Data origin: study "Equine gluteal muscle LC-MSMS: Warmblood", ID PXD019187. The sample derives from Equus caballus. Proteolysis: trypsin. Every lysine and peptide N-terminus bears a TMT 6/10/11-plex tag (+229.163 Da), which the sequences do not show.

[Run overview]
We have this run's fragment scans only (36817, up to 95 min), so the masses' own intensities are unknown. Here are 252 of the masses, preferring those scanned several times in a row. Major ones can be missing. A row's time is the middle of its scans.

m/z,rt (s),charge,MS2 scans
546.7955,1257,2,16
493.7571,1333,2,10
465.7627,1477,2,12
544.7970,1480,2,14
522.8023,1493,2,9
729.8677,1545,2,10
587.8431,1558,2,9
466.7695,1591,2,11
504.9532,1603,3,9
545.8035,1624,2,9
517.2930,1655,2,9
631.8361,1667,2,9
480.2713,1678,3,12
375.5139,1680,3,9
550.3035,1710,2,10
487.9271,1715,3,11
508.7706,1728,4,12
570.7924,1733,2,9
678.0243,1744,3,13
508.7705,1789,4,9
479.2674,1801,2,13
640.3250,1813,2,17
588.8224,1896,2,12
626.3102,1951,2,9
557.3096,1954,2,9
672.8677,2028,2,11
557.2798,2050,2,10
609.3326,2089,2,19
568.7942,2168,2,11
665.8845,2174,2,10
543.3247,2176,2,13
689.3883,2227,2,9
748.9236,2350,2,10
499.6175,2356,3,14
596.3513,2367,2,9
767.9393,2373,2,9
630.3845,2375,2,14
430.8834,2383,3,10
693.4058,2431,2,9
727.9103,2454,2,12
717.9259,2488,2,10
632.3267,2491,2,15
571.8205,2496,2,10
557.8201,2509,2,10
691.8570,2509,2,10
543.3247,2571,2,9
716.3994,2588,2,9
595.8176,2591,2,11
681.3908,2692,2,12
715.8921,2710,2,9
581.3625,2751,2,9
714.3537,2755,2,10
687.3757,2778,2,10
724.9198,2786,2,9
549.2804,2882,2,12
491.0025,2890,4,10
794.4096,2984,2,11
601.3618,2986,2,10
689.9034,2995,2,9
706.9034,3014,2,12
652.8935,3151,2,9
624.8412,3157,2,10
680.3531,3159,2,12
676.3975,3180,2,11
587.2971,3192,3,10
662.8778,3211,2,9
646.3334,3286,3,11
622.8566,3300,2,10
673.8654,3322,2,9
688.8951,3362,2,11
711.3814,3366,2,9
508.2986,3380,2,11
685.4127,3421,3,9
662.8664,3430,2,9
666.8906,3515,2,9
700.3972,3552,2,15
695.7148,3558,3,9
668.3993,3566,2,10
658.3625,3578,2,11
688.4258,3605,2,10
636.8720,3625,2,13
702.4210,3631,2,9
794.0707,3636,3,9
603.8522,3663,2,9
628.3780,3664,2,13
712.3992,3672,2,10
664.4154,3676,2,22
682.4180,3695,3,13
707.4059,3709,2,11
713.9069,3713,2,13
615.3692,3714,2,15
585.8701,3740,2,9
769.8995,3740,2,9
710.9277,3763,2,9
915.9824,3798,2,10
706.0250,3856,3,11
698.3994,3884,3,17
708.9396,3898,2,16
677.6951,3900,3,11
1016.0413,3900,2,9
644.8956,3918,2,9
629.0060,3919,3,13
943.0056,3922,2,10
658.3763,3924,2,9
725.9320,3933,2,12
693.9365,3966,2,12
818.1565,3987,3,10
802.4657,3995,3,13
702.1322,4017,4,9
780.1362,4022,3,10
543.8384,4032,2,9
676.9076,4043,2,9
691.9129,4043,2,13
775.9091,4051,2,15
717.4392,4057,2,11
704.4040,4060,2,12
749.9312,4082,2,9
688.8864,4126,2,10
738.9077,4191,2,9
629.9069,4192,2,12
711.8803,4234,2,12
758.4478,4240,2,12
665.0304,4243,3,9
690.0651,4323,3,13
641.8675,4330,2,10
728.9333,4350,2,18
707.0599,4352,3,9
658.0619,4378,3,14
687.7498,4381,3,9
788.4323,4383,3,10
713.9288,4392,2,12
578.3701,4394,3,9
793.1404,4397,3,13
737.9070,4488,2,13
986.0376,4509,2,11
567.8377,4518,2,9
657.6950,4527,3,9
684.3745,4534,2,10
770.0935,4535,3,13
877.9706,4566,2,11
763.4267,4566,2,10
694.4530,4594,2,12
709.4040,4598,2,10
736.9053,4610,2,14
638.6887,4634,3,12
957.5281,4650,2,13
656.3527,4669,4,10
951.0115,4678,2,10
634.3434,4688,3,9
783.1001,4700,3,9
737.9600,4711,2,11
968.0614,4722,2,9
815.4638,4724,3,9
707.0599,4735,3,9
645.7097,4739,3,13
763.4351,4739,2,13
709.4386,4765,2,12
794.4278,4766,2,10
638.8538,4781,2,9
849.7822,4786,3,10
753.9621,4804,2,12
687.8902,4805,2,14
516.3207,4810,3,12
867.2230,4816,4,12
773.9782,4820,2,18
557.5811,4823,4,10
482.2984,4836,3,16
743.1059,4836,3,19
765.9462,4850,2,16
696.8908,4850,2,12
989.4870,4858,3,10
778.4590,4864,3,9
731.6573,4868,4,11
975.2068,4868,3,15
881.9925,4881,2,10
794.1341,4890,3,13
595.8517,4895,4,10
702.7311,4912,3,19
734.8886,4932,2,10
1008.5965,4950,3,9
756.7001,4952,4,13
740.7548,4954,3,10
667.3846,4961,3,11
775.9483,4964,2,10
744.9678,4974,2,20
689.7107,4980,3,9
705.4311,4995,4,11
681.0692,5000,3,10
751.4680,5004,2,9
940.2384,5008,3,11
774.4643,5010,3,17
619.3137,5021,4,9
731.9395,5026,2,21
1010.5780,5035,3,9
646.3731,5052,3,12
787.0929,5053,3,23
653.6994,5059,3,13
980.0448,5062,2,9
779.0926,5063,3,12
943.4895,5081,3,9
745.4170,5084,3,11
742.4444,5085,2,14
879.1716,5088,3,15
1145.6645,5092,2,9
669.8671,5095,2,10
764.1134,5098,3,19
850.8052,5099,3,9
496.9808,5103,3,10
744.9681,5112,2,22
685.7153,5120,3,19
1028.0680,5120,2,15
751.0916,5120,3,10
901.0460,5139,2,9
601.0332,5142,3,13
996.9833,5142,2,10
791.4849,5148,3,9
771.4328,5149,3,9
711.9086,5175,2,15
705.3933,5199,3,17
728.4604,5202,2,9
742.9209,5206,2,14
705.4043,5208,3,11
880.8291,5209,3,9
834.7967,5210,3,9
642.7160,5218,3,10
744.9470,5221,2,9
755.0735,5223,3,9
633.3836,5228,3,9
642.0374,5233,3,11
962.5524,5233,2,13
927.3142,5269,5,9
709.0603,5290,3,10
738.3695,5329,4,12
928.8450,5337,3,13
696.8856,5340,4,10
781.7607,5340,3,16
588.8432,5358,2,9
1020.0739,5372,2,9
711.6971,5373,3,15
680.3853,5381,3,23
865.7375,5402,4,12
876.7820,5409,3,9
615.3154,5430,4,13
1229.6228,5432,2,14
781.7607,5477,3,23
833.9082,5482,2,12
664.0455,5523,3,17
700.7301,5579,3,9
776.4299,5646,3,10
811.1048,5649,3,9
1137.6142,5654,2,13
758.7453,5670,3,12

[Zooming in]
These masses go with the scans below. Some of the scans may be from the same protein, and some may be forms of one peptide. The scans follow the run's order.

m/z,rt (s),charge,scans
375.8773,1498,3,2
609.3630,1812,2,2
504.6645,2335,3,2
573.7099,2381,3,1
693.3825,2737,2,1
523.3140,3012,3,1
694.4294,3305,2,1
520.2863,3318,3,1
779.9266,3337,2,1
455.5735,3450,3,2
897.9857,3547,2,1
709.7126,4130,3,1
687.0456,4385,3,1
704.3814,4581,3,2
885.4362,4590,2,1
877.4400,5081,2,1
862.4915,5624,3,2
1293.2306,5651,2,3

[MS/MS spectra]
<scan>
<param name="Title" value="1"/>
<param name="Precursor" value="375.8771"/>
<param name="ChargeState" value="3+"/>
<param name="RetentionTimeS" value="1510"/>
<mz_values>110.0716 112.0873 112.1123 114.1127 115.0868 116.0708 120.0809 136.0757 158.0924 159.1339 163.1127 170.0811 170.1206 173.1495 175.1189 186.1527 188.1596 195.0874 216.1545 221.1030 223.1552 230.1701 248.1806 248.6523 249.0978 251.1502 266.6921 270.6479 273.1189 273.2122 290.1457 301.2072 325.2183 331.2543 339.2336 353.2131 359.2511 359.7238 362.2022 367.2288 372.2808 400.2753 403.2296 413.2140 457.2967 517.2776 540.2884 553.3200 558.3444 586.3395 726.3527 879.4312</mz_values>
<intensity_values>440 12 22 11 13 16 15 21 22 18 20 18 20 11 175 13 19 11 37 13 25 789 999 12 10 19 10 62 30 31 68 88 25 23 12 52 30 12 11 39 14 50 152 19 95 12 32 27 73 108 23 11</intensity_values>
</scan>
Peaks accounted for:
- 110.0716: H immonium
- 112.0873: R-NH3 immonium
- 158.0924: y1-NH3+
- 175.1189: y1+
- 230.1701: tag ion
- 270.6479: y4++
- 273.1189: y2-NH3+
- 273.2122: a1+
- 290.1457: y2+
- 301.2072: b1+
- 362.2022: b5++
- 372.2808: a2+
- 400.2753: b2+
- 403.2296: y3+
- 413.2140: y7++
- 457.2967: b3+
- 540.2884: y4+
- 558.3444: a4+
- 586.3395: b4+
- 726.3527: y6+
Peptide: AVGEHIDR
Estimated probability: 0.99
From: Zinc finger AN1-type containing 2B (ZFAND2B, A0A3Q2LGQ7)

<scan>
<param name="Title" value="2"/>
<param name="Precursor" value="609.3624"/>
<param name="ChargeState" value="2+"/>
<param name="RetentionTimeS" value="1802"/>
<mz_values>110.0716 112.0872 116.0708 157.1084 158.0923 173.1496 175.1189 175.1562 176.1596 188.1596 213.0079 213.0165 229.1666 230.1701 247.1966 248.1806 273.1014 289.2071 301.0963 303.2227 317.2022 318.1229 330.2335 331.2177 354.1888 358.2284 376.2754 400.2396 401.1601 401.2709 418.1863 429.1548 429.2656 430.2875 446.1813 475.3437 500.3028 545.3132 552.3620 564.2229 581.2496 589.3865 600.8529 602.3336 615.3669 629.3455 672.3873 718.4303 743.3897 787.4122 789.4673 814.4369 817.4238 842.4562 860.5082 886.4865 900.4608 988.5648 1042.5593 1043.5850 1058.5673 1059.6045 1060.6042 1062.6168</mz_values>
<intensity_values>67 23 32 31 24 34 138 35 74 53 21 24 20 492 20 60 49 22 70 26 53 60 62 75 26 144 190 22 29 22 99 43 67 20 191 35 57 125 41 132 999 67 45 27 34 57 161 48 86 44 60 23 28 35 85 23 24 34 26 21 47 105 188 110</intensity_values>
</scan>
Peaks accounted for:
- 230.1701: tag ion
- 330.2335: a1+
- 358.2284: b1+
- 376.2754: y1+
- 401.2709: a2+
- 429.2656: b2+
- 475.3437: y2+
- 500.3028: b3+
- 589.3865: y3+
- 600.8529: prec-NH3++
- 629.3455: b4+
- 718.4303: y4+
- 743.3897: b5+
- 789.4673: y5+
- 842.4562: b6+
- 860.5082: y6+
Peptide: QAAENVK
Estimated probability: 0.99
From: Acyl-protein thioesterase 1 (LYPLA1, A0A3Q2I484)

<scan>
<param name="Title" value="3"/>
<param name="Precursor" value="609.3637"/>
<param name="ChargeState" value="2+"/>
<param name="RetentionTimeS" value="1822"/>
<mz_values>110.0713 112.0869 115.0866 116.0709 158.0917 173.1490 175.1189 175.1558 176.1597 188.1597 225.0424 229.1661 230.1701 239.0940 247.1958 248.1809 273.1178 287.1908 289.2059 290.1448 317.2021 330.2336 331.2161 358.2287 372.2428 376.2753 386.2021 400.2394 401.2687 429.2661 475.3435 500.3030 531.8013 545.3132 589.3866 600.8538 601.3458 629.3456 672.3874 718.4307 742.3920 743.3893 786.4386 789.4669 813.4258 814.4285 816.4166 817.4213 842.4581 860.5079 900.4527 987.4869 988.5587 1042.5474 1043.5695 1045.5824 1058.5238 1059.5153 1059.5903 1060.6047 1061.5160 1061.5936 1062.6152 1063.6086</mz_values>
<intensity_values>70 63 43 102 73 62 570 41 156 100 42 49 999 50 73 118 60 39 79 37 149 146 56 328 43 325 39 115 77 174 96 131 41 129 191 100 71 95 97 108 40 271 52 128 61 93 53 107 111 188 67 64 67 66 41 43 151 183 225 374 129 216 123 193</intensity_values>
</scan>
Same precursor as scan 2 and at about the same time. Shared peaks include scan 2's b5+, b6+, y1+, y2+, y3+, y4+, y5+ and y6+.
Peaks accounted for:
- 230.1701: tag ion
- 330.2336: a1+
- 358.2287: b1+
- 376.2753: y1+
- 401.2687: a2+
- 429.2661: b2+
- 475.3435: y2+
- 500.3030: b3+
- 589.3866: y3+
- 600.8538: prec-NH3++
- 601.3458: a4+
- 629.3456: b4+
- 718.4307: y4+
- 743.3893: b5+
- 789.4669: y5+
- 842.4581: b6+
- 860.5079: y6+
Peptide: QAAENVK
Estimated probability: 0.99
From: Acyl-protein thioesterase 1 (LYPLA1, A0A3Q2I484)

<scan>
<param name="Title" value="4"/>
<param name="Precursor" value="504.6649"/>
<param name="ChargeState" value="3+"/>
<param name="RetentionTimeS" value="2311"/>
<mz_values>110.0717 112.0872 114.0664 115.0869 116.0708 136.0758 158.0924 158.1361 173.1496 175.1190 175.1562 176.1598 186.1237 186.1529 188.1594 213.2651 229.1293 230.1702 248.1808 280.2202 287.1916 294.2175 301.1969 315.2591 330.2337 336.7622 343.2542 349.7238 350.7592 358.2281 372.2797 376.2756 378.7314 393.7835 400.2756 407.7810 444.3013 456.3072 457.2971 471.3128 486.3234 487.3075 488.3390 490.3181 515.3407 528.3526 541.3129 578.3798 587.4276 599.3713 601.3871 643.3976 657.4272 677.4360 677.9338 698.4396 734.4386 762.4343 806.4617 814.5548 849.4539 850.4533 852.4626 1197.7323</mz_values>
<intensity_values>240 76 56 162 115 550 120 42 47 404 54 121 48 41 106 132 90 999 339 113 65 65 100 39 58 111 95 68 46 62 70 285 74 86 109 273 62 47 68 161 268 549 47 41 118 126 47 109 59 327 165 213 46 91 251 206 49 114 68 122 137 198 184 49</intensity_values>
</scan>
Peaks accounted for:
- 230.1702: tag ion
- 294.2175: b1++
- 301.1969: y3++
- 349.7238: y4++
- 350.7592: b2++
- 376.2756: y1+
- 407.7810: b3++
- 456.3072: b4++
- 486.3234: y2-H2O+
- 487.3075: y2-NH3+
- 587.4276: b1+
- 601.3871: y3+
- 698.4396: y4+
- 814.5548: b3+
Peptide: KLNPPQK
Estimated probability: 0.99
From: Protein phosphatase 1 regulatory subunit 14 (A0A3Q2LDW3)

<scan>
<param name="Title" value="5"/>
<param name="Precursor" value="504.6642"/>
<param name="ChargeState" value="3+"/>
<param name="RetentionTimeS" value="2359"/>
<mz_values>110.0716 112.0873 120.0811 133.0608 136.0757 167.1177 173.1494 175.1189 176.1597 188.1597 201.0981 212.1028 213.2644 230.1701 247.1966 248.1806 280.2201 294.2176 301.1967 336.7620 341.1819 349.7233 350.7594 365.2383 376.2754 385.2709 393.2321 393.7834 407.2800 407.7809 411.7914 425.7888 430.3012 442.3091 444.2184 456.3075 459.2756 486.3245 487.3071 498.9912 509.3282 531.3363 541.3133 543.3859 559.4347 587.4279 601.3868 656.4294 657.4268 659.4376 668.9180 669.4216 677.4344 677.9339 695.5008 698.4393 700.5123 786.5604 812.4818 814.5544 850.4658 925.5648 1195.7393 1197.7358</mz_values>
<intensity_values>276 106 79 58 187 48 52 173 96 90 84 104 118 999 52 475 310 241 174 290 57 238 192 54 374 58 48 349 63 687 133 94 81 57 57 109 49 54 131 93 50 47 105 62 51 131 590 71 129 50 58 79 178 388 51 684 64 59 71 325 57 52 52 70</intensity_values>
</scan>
The same precursor as scan 4. Shared peaks include scan 4's b3+, b3++, b4++, y1+, y3+, y3++, y4+ and y4++.
Peaks accounted for:
- 212.1028: internal NP
- 230.1701: tag ion
- 294.2176: b1++
- 301.1967: y3++
- 349.7233: y4++
- 350.7594: b2++
- 376.2754: y1+
- 407.7809: b3++
- 456.3075: b4++
- 486.3245: y2-H2O+
- 487.3071: y2-NH3+
- 498.9912: prec-NH3+++
- 559.4347: a1+
- 587.4279: b1+
- 601.3868: y3+
- 698.4393: y4+
- 700.5123: b2+
- 786.5604: a3+
- 812.4818: y5+
- 814.5544: b3+
- 925.5648: y6+
Peptide: KLNPPQK
Estimated probability: 0.99
From: Protein phosphatase 1 regulatory subunit 14 (A0A3Q2LDW3)

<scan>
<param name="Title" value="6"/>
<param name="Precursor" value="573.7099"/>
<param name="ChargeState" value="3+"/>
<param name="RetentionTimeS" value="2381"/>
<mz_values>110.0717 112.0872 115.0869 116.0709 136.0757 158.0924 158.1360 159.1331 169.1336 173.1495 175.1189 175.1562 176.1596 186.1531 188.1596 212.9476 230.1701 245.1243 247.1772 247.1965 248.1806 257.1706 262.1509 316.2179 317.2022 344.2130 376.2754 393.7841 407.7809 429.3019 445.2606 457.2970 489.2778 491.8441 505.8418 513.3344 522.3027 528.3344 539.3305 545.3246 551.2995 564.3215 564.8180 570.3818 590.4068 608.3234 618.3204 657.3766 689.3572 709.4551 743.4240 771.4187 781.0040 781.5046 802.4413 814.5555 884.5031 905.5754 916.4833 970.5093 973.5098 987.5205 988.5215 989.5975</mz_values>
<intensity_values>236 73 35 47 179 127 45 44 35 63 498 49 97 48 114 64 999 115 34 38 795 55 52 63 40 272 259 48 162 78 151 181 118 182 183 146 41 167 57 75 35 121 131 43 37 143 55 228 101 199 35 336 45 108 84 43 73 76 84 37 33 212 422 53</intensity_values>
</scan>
Peaks accounted for:
- 110.0717: H immonium
- 230.1701: tag ion
- 257.1706: y2++
- 316.2179: a1+
- 344.2130: b1+
- 376.2754: y1+
- 407.7809: b3++
- 429.3019: a2+
- 457.2970: b2+
- 505.8418: b5++
- 513.3344: y2+
- 709.4551: y4+
- 814.5555: b3+
- 905.5754: y6+
Peptide: NLKPVPVHK
Estimated probability: 0.99
From: NADH:ubiquinone oxidoreductase subunit V3 (NDUFV3, A0A3Q2IDS9)
Probably mixed in: NLAENISR [z=2] - y1+ 175.1189, y2+ 262.1509, y4+ 489.2778, b3+ 528.3344, y5+ 618.3204, b4+ 657.3766, y6+ 689.3572, b5+ 771.4187, y7+ 802.4413, b6+ 884.5031

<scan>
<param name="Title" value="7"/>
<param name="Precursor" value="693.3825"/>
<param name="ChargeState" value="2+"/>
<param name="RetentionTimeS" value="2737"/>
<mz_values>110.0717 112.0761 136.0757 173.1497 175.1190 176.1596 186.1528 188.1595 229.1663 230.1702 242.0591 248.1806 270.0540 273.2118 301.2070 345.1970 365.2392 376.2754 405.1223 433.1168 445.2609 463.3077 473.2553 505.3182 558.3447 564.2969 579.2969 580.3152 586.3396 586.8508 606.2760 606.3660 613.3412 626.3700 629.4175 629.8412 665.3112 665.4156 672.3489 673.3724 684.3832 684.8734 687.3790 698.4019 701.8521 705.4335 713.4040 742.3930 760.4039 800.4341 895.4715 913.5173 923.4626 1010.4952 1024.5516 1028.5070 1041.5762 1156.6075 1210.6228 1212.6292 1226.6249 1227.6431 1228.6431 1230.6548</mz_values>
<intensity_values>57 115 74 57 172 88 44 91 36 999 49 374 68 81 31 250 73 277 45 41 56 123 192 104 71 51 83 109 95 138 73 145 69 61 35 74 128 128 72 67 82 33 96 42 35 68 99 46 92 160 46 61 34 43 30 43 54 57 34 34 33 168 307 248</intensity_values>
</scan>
Peaks accounted for:
- 136.0757: Y immonium
- 230.1702: tag ion
- 345.1970: b1+
- 376.2754: y1+
- 445.2609: a2+
- 463.3077: y2+
- 473.2553: b2+
- 558.3447: a3+
- 586.3396: b3+
- 626.3700: y3+
- 673.3724: b4+
- 684.3832: prec-H2O++
- 684.8734: prec-NH3++
- 713.4040: y4+
- 742.3930: b5-H2O+
- 760.4039: b5+
- 800.4341: y5+
- 895.4715: a6+
- 913.5173: y6+
- 923.4626: b6+
- 1010.4952: b7+
- 1024.5516: y7-NH3+
- 1041.5762: y7+
Peptide: DQLSSYSK
Estimated probability: 0.99
From: Elongation factor Ts, mitochondrial (TSFM, A0A9L0RM92)

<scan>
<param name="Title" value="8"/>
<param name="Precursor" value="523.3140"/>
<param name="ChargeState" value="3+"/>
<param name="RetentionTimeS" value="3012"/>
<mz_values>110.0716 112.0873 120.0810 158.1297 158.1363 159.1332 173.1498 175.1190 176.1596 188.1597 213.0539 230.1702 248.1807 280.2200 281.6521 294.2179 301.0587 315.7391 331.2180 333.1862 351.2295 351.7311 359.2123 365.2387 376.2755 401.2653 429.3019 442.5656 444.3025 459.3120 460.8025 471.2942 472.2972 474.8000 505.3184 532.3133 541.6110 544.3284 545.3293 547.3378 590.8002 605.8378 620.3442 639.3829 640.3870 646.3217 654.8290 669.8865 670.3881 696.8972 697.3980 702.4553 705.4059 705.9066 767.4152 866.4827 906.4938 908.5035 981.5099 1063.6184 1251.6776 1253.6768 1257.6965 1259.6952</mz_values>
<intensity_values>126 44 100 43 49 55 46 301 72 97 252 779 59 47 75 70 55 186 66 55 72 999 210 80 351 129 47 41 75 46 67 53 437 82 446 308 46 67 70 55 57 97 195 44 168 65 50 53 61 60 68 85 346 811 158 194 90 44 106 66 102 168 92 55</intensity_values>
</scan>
Peaks accounted for:
- 120.0810: F immonium
- 230.1702: tag ion
- 294.2179: b1++
- 351.7311: b2++
- 376.2755: y1+
- 401.2653: b3++
- 474.8000: b4++
- 505.3184: y2+
- 532.3133: b5++
- 620.3442: y3+
- 702.4553: b2+
- 767.4152: y4+
- 866.4827: y5+
- 981.5099: y6+
- 1063.6184: b5+
Peptide: KDVFDEK
Estimated probability: 0.99
From: NADH:ubiquinone oxidoreductase subunit V3 (NDUFV3, A0A3Q2IDS9)

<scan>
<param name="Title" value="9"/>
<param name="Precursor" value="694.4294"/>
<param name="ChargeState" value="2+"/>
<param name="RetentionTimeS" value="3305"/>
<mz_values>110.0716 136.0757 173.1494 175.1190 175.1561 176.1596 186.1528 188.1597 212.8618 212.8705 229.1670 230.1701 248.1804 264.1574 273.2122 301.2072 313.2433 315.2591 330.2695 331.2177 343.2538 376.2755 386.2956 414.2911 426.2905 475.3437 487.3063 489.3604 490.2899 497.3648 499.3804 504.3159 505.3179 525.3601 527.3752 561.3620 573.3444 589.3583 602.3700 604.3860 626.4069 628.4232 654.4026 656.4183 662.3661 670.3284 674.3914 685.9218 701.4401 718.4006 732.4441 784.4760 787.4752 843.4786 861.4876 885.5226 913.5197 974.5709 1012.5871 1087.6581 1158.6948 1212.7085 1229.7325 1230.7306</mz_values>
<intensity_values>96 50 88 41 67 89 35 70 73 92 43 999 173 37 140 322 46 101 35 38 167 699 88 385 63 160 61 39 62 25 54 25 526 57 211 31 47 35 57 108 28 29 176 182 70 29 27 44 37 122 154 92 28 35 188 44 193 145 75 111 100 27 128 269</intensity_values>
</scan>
Peaks accounted for:
- 230.1701: tag ion
- 273.2122: a1+
- 301.2072: b1+
- 376.2755: y1+
- 386.2956: a2+
- 414.2911: b2+
- 475.3437: y2+
- 499.3804: a3+
- 527.3752: b3+
- 604.3860: y3+
- 628.4232: a4+
- 656.4183: b4+
- 685.9218: prec-NH3++
- 732.4441: y4+
- 784.4760: b5+
- 843.4786: y5-H2O+
- 861.4876: y5+
- 885.5226: a6+
- 913.5197: b6+
- 974.5709: y6+
- 1012.5871: b7+
- 1087.6581: y7+
Peptide: ALIEQEVK
Estimated probability: 0.99
From: Acyl-protein thioesterase 1 (LYPLA1, A0A3Q2I484)

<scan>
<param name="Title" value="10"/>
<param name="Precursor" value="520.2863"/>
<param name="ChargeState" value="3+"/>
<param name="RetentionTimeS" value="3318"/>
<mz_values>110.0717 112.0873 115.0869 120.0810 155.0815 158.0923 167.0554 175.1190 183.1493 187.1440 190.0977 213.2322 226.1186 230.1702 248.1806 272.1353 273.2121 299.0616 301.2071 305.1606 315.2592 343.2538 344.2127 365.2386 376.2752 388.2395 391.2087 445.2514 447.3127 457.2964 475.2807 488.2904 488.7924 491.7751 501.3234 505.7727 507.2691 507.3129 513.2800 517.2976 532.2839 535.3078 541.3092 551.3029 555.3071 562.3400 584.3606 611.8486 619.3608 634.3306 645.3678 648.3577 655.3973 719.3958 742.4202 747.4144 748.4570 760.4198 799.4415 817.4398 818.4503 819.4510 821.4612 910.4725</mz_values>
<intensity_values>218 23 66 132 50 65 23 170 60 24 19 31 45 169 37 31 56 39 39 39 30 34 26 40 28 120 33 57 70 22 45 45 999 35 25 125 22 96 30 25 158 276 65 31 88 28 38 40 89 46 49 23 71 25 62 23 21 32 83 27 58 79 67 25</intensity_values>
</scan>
Peaks accounted for:
- 112.0873: R-NH3 immonium
- 120.0810: F immonium
- 158.0923: y1-NH3+
- 175.1190: y1+
- 230.1702: tag ion
- 272.1353: y2-NH3+
- 273.2121: a1+
- 301.2071: b1+
- 388.2395: b2+
- 391.2087: y11+++
- 445.2514: y4+
- 507.3129: a3+
- 517.2976: b3-H2O+
- 532.2839: y5+
- 535.3078: b3+
- 645.3678: y6+
- 742.4202: y7+
- 760.4198: b5+
- 799.4415: y8+
- 817.4398: b6+
- 910.4725: y9-NH3+
Peptide: ASFPQGPISGVNR
Estimated probability: 0.99
From: Acyl-protein thioesterase 1 (LYPLA1, A0A3Q2I484)

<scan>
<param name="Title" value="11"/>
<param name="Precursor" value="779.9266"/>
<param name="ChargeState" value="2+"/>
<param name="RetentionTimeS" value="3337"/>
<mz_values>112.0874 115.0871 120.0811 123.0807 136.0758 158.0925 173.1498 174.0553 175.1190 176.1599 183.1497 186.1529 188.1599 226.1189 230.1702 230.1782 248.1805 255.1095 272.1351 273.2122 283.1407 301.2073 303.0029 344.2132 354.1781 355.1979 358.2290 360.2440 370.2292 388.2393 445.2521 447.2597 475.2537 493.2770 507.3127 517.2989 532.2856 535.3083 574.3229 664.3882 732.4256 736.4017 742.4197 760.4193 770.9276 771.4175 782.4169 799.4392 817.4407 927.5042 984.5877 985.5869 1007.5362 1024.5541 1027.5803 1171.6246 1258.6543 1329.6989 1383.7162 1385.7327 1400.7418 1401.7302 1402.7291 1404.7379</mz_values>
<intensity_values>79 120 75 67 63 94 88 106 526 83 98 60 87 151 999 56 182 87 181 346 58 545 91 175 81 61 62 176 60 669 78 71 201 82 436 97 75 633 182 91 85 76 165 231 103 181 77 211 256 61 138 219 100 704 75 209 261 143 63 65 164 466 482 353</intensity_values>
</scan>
The same neutral mass as scan 10, in a different charge state and at about the same time. The peaks in common include that scan's b3+, b5+, b6+, y1+, y4+, y5+, y7+ and y8+.
Peaks accounted for:
- 112.0874: R-NH3 immonium
- 120.0811: F immonium
- 158.0925: y1-NH3+
- 175.1190: y1+
- 226.1189: internal PQ
- 230.1702: tag ion
- 272.1351: y2-NH3+
- 273.2122: a1+
- 283.1407: internal PQG
- 301.2073: b1+
- 355.1979: internal GPIS
- 360.2440: a2+
- 370.2292: b2-H2O+
- 388.2393: b2+
- 445.2521: y4+
- 493.2770: internal PQGPI
- 507.3127: a3+
- 517.2989: b3-H2O+
- 532.2856: y5+
- 535.3083: b3+
- 732.4256: a5+
- 742.4197: y7+
- 760.4193: b5+
- 770.9276: prec-H2O++
- 771.4175: prec-NH3++
- 782.4169: y8-NH3+
- 799.4392: y8+
- 817.4407: b6+
- 927.5042: y9+
- 1007.5362: y10-NH3+
- 1024.5541: y10+
- 1027.5803: b8+
- 1171.6246: b10+
- 1258.6543: y12+
Peptide: ASFPQGPISGVNR
Estimated probability: 0.99
From: Acyl-protein thioesterase 1 (LYPLA1, A0A3Q2I484)

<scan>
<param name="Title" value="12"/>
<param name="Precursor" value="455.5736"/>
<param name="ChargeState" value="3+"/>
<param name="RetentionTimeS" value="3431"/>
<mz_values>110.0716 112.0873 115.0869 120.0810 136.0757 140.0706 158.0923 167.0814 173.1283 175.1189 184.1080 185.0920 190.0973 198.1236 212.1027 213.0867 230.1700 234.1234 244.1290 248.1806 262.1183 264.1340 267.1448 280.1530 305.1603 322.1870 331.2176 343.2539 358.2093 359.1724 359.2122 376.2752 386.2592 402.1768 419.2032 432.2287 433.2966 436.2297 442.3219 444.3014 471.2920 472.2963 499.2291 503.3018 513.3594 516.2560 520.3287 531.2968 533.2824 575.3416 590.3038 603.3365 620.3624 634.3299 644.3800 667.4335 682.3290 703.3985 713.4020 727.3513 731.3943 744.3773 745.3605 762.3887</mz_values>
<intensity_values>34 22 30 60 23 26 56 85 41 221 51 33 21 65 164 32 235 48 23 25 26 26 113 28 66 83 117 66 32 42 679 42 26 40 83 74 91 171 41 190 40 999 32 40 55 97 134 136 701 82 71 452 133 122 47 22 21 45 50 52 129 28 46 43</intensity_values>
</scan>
Peaks accounted for:
- 112.0873: R-NH3 immonium
- 120.0810: F immonium
- 158.0923: y1-NH3+
- 175.1189: y1+
- 184.1080: internal PN-CO
- 212.1027: internal PN
- 230.1700: tag ion
- 234.1234: internal NF-CO
- 262.1183: internal NF
- 267.1448: y4++
- 305.1603: y2-NH3+
- 322.1870: y2+
- 331.2176: a1+
- 359.1724: internal PNF
- 359.2122: b1+
- 419.2032: y3-NH3+
- 436.2297: y3+
- 444.3014: a2+
- 472.2963: b2+
- 516.2560: y4-NH3+
- 533.2824: y4+
- 575.3416: a3+
- 603.3365: b3+
- 634.3299: y5+
- 703.3985: a4+
- 731.3943: b4+
- 744.3773: y6-H2O+
- 745.3605: y6-NH3+
- 762.3887: y6+
Peptide: ELMQTPNFR
Estimated probability: 0.99
From: Glycerol-3-phosphate dehydrogenase [NAD(+)] (GPD1, A0A3Q2HV72)

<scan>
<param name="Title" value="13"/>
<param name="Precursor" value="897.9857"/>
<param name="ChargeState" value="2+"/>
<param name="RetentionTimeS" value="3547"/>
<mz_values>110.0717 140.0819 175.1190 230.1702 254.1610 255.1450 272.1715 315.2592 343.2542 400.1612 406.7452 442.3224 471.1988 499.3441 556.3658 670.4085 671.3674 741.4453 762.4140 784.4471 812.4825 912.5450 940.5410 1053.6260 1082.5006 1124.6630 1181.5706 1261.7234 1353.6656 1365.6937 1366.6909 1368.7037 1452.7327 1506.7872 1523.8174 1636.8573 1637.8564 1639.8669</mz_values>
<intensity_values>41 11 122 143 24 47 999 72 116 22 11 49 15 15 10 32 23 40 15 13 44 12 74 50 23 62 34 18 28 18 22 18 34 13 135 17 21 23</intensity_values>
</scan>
Peaks accounted for:
- 110.0717: H immonium
- 175.1190: y1+
- 230.1702: tag ion
- 254.1610: y2-H2O+
- 255.1450: y2-NH3+
- 272.1715: y2+
- 315.2592: a1+
- 343.2542: b1+
- 400.1612: internal HFD
- 442.3224: b2+
- 471.1988: internal AHFD
- 499.3441: b3+
- 556.3658: b4+
- 670.4085: b5+
- 741.4453: b6+
- 762.4140: b13++
- 812.4825: b7+
- 912.5450: a8+
- 940.5410: b8+
- 1053.6260: b9+
- 1124.6630: b10+
- 1261.7234: b11+
- 1353.6656: y13+
- 1452.7327: y14+
- 1506.7872: b13-NH3+
- 1523.8174: b13+
Peptide: IVGGNAAQLAHFDPR
Estimated probability: 0.99
From: Glycerol-3-phosphate dehydrogenase [NAD(+)] (GPD1, A0A3Q2HV72)

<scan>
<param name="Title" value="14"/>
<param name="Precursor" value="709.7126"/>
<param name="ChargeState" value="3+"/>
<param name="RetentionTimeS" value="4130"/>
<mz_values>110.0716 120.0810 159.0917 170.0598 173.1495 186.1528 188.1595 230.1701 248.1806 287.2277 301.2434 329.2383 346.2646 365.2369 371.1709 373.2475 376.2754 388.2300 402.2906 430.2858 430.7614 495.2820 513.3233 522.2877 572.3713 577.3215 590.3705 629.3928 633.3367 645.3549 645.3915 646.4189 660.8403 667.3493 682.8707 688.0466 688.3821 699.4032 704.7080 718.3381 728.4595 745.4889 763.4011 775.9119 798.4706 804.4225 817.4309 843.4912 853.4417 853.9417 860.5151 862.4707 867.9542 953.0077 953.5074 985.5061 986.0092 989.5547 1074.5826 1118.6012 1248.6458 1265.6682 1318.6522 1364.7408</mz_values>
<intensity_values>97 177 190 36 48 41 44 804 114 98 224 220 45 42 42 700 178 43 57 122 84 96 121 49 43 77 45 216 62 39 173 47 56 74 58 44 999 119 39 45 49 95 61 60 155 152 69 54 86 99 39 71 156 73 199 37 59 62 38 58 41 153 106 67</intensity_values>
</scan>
Peaks accounted for:
- 120.0810: F immonium
- 159.0917: W immonium
- 230.1701: tag ion
- 301.2434: a1+
- 329.2383: b1+
- 373.2475: y5++
- 376.2754: y1+
- 402.2906: a2+
- 430.2858: b2+
- 430.7614: y6++
- 495.2820: y7++
- 513.3233: b3-CH4SO+
- 572.3713: y3-NH3+
- 577.3215: b3+
- 629.3928: y4-NH3+
- 633.3367: y9++
- 646.4189: y4+
- 682.8707: y10++
- 688.3821: prec-CH4SO+++
- 699.4032: b4-CH4SO+
- 728.4595: y5-NH3+
- 745.4889: y5+
- 763.4011: b4+
- 775.9119: y11++
- 798.4706: b5-CH4SO+
- 843.4912: y6-NH3+
- 860.5151: y6+
- 862.4707: b5+
- 989.5547: y7+
- 1074.5826: b7-CH4SO+
- 1118.6012: y8+
- 1248.6458: y9-NH3+
- 1265.6682: y9+
- 1318.6522: b9-CH4SO+
- 1364.7408: y10+
Peptide: VTM[Oxidation]WVFEEDVGGRK
Estimated probability: 0.99
From: Glycerol-3-phosphate dehydrogenase [NAD(+)] (GPD1, A0A3Q2HV72)

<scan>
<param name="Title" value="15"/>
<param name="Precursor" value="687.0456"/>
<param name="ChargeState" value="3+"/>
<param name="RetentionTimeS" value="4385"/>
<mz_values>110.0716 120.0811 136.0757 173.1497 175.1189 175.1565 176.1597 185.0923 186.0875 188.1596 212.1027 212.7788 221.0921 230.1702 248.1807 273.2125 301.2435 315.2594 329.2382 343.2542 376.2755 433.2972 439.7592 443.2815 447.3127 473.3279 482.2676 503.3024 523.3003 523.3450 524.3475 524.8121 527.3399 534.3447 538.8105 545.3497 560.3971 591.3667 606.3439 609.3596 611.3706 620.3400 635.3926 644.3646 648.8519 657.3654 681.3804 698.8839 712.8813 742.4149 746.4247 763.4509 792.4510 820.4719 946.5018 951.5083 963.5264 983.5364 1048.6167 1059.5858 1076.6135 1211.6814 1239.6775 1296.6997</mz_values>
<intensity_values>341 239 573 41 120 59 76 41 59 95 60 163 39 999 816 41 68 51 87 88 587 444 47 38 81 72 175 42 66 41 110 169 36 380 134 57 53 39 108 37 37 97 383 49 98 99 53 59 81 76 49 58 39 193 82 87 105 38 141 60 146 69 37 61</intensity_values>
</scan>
Peaks accounted for:
- 120.0811: F immonium
- 136.0757: Y immonium
- 186.0875: internal GQ
- 221.0921: internal YG
- 230.1702: tag ion
- 315.2594: a1+
- 343.2542: b1+
- 376.2755: y1+
- 433.2972: y2+
- 482.2676: b6++
- 534.3447: y3+
- 538.8105: b7++
- 611.3706: b3-NH3+
- 620.3400: b8++
- 635.3926: y4+
- 648.8519: b9++
- 681.3804: prec-NH3+++
- 712.8813: b10++
- 742.4149: b4-NH3+
- 746.4247: y5-NH3+
- 763.4509: y5+
- 820.4719: y6+
- 946.5018: b6-NH3+
- 963.5264: b6+
- 983.5364: y7+
- 1048.6167: a7+
- 1059.5858: b7-NH3+
- 1076.6135: b7+
- 1211.6814: a8+
- 1239.6775: b8+
- 1296.6997: b9+
Peptide: LREMFGLYGQTTGK
Estimated probability: 0.99
From: small monomeric GTPase (SAR1B, F6QPV3)

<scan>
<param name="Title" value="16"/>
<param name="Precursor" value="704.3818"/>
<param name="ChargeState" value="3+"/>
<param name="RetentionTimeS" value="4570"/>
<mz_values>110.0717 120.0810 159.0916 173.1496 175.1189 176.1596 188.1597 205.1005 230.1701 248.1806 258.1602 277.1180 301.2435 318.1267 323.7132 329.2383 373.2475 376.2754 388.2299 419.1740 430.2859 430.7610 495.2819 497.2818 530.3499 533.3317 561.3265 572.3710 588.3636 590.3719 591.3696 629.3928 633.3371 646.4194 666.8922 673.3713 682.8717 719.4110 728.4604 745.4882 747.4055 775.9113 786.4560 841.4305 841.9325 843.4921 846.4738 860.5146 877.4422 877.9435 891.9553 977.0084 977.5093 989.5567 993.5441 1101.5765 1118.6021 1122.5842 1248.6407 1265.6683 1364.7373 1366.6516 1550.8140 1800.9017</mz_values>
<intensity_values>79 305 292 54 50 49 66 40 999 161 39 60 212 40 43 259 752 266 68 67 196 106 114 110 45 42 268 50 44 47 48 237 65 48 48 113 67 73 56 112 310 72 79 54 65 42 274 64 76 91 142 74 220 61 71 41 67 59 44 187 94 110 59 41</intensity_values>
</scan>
Against scan 14, this peptide measures about 15.99 Da lighter. Shared peaks include that scan's y7+, y7++, y8+, y9+, y9++, y10+, y10++ and y11++. Shifted by that mass: scan 14's b3+ to 561.3265, b4+ to 747.4055, b5+ to 846.4738.
Peaks accounted for:
- 120.0810: F immonium
- 159.0916: W immonium
- 230.1701: tag ion
- 277.1180: internal FE
- 301.2435: a1+
- 318.1267: internal MW
- 323.7132: y4++
- 329.2383: b1+
- 373.2475: y5++
- 376.2754: y1+
- 419.1740: internal TMW
- 430.2859: b2+
- 430.7610: y6++
- 495.2819: y7++
- 533.3317: a3+
- 561.3265: b3+
- 572.3710: y3-NH3+
- 629.3928: y4-NH3+
- 633.3371: y9++
- 646.4194: y4+
- 682.8717: y10++
- 719.4110: a4+
- 728.4604: y5-NH3+
- 745.4882: y5+
- 747.4055: b4+
- 775.9113: y11++
- 841.4305: y12++
- 841.9325: y12++ iso1
- 843.4921: y6-NH3+
- 846.4738: b5+
- 860.5146: y6+
- 891.9553: y13++
- 989.5567: y7+
- 993.5441: b6+
- 1101.5765: y8-NH3+
- 1118.6021: y8+
- 1122.5842: b7+
- 1248.6407: y9-NH3+
- 1265.6683: y9+
- 1364.7373: y10+
- 1366.6516: b9+
- 1550.8140: y11+
Peptide: VTMWVFEEDVGGRK
Estimated probability: 0.99
From: Glycerol-3-phosphate dehydrogenase [NAD(+)] (GPD1, A0A3Q2HV72)

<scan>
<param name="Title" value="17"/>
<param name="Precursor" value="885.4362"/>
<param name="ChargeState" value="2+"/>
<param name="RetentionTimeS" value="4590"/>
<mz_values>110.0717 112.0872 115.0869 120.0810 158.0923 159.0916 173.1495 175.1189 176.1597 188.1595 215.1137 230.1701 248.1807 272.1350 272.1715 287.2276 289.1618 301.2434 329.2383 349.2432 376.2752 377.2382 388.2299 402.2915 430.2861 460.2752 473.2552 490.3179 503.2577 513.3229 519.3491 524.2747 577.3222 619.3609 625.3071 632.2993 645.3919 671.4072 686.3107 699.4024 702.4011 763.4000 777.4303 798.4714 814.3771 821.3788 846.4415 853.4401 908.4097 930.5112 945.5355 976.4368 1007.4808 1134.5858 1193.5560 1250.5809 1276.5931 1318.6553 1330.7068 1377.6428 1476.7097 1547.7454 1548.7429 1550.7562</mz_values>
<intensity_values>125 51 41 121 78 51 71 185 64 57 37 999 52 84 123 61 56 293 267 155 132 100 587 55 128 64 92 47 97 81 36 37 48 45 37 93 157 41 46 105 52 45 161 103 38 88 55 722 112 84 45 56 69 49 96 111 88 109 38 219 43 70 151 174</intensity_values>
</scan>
Against scan 14, this peptide measures about 357.26 Da lighter. Shared peaks include scan 14's b1+, b2+, b3+ and b4+. Shifted by that mass: that scan's y4+ to 289.1618 (y3+ here), y5+ to 388.2299 (y4+ here), y6+ to 503.2577 (y5+ here), y7+ to 632.2993 (y6+ here), y9+ to 908.4097 (y8+ here).
Peaks accounted for:
- 112.0872: R-NH3 immonium
- 120.0810: F immonium
- 158.0923: y1-NH3+
- 159.0916: W immonium
- 175.1189: y1+
- 215.1137: y2-NH3+
- 230.1701: tag ion
- 272.1350: y3-NH3+
- 289.1618: y3+
- 301.2434: a1+
- 329.2383: b1+
- 388.2299: y4+
- 402.2915: a2+
- 430.2861: b2+
- 503.2577: y5+
- 513.3229: b3-CH4SO+
- 577.3222: b3+
- 632.2993: y6+
- 699.4024: b4-CH4SO+
- 763.4000: b4+
- 798.4714: b5-CH4SO+
- 853.4401: prec-CH4SO++
- 908.4097: y8+
- 945.5355: b6-CH4SO+
- 1007.4808: y9+
- 1193.5560: y10+
- 1276.5931: y11-CH4SO+
- 1318.6553: b9-CH4SO+
- 1377.6428: y12-CH4SO+
Peptide: VTM[Oxidation]WVFEEDVGGR
Estimated probability: 0.99
From: Glycerol-3-phosphate dehydrogenase [NAD(+)] (GPD1, A0A3Q2HV72)

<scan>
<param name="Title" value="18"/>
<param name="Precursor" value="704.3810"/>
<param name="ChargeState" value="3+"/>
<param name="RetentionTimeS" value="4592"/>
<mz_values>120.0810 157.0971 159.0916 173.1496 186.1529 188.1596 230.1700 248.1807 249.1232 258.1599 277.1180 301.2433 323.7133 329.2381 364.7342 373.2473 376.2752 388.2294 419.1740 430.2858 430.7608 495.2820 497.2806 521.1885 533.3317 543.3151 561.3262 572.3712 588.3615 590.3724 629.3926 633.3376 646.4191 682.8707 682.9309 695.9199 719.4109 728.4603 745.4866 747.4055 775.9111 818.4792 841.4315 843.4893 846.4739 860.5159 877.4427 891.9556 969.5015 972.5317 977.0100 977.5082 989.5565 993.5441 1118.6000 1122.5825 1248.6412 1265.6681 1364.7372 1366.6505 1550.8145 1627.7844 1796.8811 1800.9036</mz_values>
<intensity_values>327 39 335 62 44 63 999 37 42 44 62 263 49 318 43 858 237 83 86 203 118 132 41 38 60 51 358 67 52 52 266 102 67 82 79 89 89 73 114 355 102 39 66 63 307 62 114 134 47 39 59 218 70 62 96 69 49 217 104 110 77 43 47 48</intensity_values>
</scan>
Same precursor as scan 16 and at about the same time. Shared peaks include that scan's y9+, y9++, y10+, y10++, y11+, y11++, y12++ and y13++.
Peaks accounted for:
- 120.0810: F immonium
- 157.0971: internal VG
- 159.0916: W immonium
- 230.1700: tag ion
- 249.1232: internal FE-CO
- 277.1180: internal FE
- 301.2433: a1+
- 323.7133: y4++
- 329.2381: b1+
- 364.7342: y5-NH3++
- 373.2473: y5++
- 376.2752: y1+
- 419.1740: internal TMW
- 430.2858: b2+
- 430.7608: y6++
- 495.2820: y7++
- 521.1885: internal FEED
- 533.3317: a3+
- 543.3151: b3-H2O+
- 561.3262: b3+
- 572.3712: y3-NH3+
- 629.3926: y4-NH3+
- 633.3376: y9++
- 646.4191: y4+
- 682.8707: y10++
- 719.4109: a4+
- 728.4603: y5-NH3+
- 745.4866: y5+
- 747.4055: b4+
- 775.9111: y11++
- 818.4792: a5+
- 841.4315: y12++
- 843.4893: y6-NH3+
- 846.4739: b5+
- 860.5159: y6+
- 891.9556: y13++
- 972.5317: y7-NH3+
- 989.5565: y7+
- 993.5441: b6+
- 1118.6000: y8+
- 1122.5825: b7+
- 1248.6412: y9-NH3+
- 1265.6681: y9+
- 1364.7372: y10+
- 1366.6505: b9+
- 1550.8145: y11+
Peptide: VTMWVFEEDVGGRK
Estimated probability: 0.99
From: Glycerol-3-phosphate dehydrogenase [NAD(+)] (GPD1, A0A3Q2HV72)

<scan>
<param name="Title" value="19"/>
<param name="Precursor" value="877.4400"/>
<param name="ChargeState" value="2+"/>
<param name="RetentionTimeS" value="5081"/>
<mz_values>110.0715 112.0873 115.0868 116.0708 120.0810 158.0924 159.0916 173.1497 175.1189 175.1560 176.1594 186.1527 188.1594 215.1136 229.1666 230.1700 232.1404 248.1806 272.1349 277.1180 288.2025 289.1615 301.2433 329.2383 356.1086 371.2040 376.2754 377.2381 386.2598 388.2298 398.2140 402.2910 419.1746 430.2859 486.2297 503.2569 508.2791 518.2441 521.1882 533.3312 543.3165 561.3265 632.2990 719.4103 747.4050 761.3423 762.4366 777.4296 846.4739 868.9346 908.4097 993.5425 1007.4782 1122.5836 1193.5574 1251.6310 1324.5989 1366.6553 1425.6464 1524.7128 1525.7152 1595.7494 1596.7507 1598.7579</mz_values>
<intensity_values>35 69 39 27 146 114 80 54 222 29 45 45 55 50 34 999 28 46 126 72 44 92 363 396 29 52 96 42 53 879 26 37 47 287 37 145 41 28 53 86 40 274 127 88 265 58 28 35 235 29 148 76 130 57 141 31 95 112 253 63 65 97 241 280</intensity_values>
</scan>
Against scan 17, the neutral mass is about 15.99 Da lighter. Recurring here: scan 17's y1+, y3+, y4+, y5+, y6+, y8+, y9+ and y10+. Moved by the same mass: scan 17's b3+ to 561.3265, b4+ to 747.4050.
Peaks accounted for:
- 112.0873: R-NH3 immonium
- 120.0810: F immonium
- 158.0924: y1-NH3+
- 159.0916: W immonium
- 175.1189: y1+
- 215.1136: y2-NH3+
- 230.1700: tag ion
- 232.1404: y2+
- 272.1349: y3-NH3+
- 277.1180: internal FE
- 289.1615: y3+
- 301.2433: a1+
- 329.2383: b1+
- 371.2040: y4-NH3+
- 388.2298: y4+
- 402.2910: a2+
- 419.1746: internal TMW
- 430.2859: b2+
- 486.2297: y5-NH3+
- 503.2569: y5+
- 518.2441: internal TMWV
- 521.1882: internal FEED
- 533.3312: a3+
- 543.3165: b3-H2O+
- 561.3265: b3+
- 632.2990: y6+
- 719.4103: a4+
- 747.4050: b4+
- 761.3423: y7+
- 846.4739: b5+
- 868.9346: prec-NH3++
- 908.4097: y8+
- 993.5425: b6+
- 1007.4782: y9+
- 1122.5836: b7+
- 1193.5574: y10+
- 1251.6310: b8+
- 1324.5989: y11+
- 1366.6553: b9+
- 1425.6464: y12+
Peptide: VTMWVFEEDVGGR
Estimated probability: 0.99
From: Glycerol-3-phosphate dehydrogenase [NAD(+)] (GPD1, A0A3Q2HV72)

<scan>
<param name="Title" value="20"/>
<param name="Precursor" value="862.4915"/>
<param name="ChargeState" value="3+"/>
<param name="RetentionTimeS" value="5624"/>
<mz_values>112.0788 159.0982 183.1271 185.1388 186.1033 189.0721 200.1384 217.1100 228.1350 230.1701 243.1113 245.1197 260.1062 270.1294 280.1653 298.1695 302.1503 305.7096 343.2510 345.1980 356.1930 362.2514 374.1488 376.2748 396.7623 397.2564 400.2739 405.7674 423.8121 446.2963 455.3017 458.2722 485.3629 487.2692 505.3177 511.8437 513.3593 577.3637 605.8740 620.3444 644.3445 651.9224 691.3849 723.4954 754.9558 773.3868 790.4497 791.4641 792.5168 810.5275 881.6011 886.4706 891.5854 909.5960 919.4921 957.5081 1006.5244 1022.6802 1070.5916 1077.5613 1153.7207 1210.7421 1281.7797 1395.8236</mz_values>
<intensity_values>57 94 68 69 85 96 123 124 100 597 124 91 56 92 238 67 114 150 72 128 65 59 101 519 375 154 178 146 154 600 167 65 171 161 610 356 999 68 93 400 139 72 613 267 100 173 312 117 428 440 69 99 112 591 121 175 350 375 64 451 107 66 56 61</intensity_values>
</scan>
Peaks accounted for:
- 189.0721: internal MG
- 200.1384: internal NI-CO
- 228.1350: internal NI
- 230.1701: tag ion
- 243.1113: internal GAN
- 260.1062: internal MGA
- 302.1503: internal LMG
- 343.2510: b1+
- 356.1930: internal GANI
- 374.1488: internal MGAN
- 376.2748: y1+
- 400.2739: b2+
- 485.3629: a3+
- 505.3177: y2+
- 513.3593: b3+
- 620.3444: y3+
- 691.3849: y4+
- 723.4954: b5+
- 773.3868: y13-H2O++
- 790.4497: y5+
- 791.4641: y5+ iso1
- 792.5168: b6-H2O+
- 810.5275: b6+
- 881.6011: a7+
- 891.5854: b7-H2O+
- 909.5960: b7+
- 919.4921: y6+
- 1006.5244: y7+
- 1022.6802: b8+
- 1077.5613: y8+
- 1153.7207: b9+
- 1210.7421: b10+
- 1281.7797: b11+
- 1395.8236: b12+
Peptide: LGIPISVLMGANIASEVADEK
Estimated probability: 0.99
From: Glycerol-3-phosphate dehydrogenase [NAD(+)] (GPD1, A0A3Q2HV72)
Probably mixed in: DLADELALVDVIEDKLK [z=3] - b4+ 644.3445, b6+ 886.4706, b7+ 957.5081, b8+ 1070.5916

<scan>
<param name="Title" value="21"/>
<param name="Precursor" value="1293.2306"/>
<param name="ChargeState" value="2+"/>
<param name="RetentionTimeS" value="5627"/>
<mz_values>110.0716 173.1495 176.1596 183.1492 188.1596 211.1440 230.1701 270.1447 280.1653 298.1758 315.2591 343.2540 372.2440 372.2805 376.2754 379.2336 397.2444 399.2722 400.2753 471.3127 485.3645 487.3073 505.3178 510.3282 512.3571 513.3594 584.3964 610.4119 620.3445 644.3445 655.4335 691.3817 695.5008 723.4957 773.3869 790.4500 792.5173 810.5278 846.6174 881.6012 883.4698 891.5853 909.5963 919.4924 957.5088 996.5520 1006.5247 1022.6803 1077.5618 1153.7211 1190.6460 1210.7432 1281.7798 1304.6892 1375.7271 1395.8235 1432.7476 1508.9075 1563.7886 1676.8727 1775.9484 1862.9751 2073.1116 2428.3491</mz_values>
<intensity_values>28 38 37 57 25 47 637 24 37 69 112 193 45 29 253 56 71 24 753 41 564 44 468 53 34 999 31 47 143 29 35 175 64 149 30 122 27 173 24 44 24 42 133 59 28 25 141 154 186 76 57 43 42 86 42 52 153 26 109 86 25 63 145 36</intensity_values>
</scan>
The same neutral mass as scan 20, at another charge and at about the same time. Recurring here: that scan's y1+, y2+, y3+, y4+, y5+, y6+, y7+ and y8+.
Peaks accounted for:
- 183.1492: internal IP-CO
- 211.1440: internal IP
- 230.1701: tag ion
- 280.1653: internal PIS-H2O
- 298.1758: internal PIS
- 315.2591: a1+
- 343.2540: b1+
- 372.2805: a2+
- 376.2754: y1+
- 397.2444: internal PISV
- 400.2753: b2+
- 485.3645: a3+
- 487.3073: y2-H2O+
- 505.3178: y2+
- 510.3282: internal PISVL
- 513.3594: b3+
- 610.4119: b4+
- 620.3445: y3+
- 691.3817: y4+
- 695.5008: a5+
- 723.4957: b5+
- 773.3869: y13-H2O++
- 790.4500: y5+
- 792.5173: b6-H2O+
- 810.5278: b6+
- 881.6012: a7+
- 891.5853: b7-H2O+
- 909.5963: b7+
- 919.4924: y6+
- 1006.5247: y7+
- 1022.6803: b8+
- 1077.5618: y8+
- 1153.7211: b9+
- 1190.6460: y9+
- 1210.7432: b10+
- 1281.7798: b11+
- 1304.6892: y10+
- 1375.7271: y11+
- 1395.8235: b12+
- 1432.7476: y12+
- 1508.9075: b13+
- 1563.7886: y13+
- 1676.8727: y14+
- 1775.9484: y15+
- 1862.9751: y16+
- 2073.1116: y18+
Peptide: LGIPISVLMGANIASEVADEK
Estimated probability: 0.99
From: Glycerol-3-phosphate dehydrogenase [NAD(+)] (GPD1, A0A3Q2HV72)

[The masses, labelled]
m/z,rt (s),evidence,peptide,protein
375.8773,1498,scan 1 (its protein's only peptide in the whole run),AVGEHIDR,ZFAND2B (rests on one peptide)
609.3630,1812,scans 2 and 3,QAAENVK,LYPLA1
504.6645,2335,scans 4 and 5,KLNPPQK,Protein phosphatase 1 regulatory subunit 14 (A0A3Q2LDW3)
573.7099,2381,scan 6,NLKPVPVHK,NDUFV3
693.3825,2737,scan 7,DQLSSYSK,TSFM
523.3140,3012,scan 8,KDVFDEK,NDUFV3
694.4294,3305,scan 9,ALIEQEVK,LYPLA1
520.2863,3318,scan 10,ASFPQGPISGVNR,LYPLA1
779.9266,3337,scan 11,ASFPQGPISGVNR,LYPLA1
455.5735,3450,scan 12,ELMQTPNFR,GPD1
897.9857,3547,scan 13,IVGGNAAQLAHFDPR,GPD1
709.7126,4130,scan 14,VTM[Oxidation]WVFEEDVGGRK,GPD1
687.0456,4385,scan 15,LREMFGLYGQTTGK,SAR1B
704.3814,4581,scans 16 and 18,VTMWVFEEDVGGRK,GPD1
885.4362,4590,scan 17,VTM[Oxidation]WVFEEDVGGR,GPD1
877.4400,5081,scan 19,VTMWVFEEDVGGR,GPD1
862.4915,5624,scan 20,LGIPISVLMGANIASEVADEK,GPD1
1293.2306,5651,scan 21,LGIPISVLMGANIASEVADEK,GPD1

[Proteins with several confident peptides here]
- Scans 2, 3, 9, 10 and 11: 3 peptides of Acyl-protein thioesterase 1 (LYPLA1, A0A3Q2I484). These scans cover residues 123-137 and 182-194 of its 262 residues.
- Scans 6 and 8: 2 peptides of NADH:ubiquinone oxidoreductase subunit V3 (NDUFV3, A0A3Q2IDS9). These scans cover residues 478-493 of its 574 residues.
- Scans 12, 13, 14, 16, 17, 18, 19, 20 and 21: 5 peptides of Glycerol-3-phosphate dehydrogenase [NAD(+)] (GPD1, A0A3Q2HV72). These scans cover residues 21-49, 140-160 and 179-187 of its 290 residues.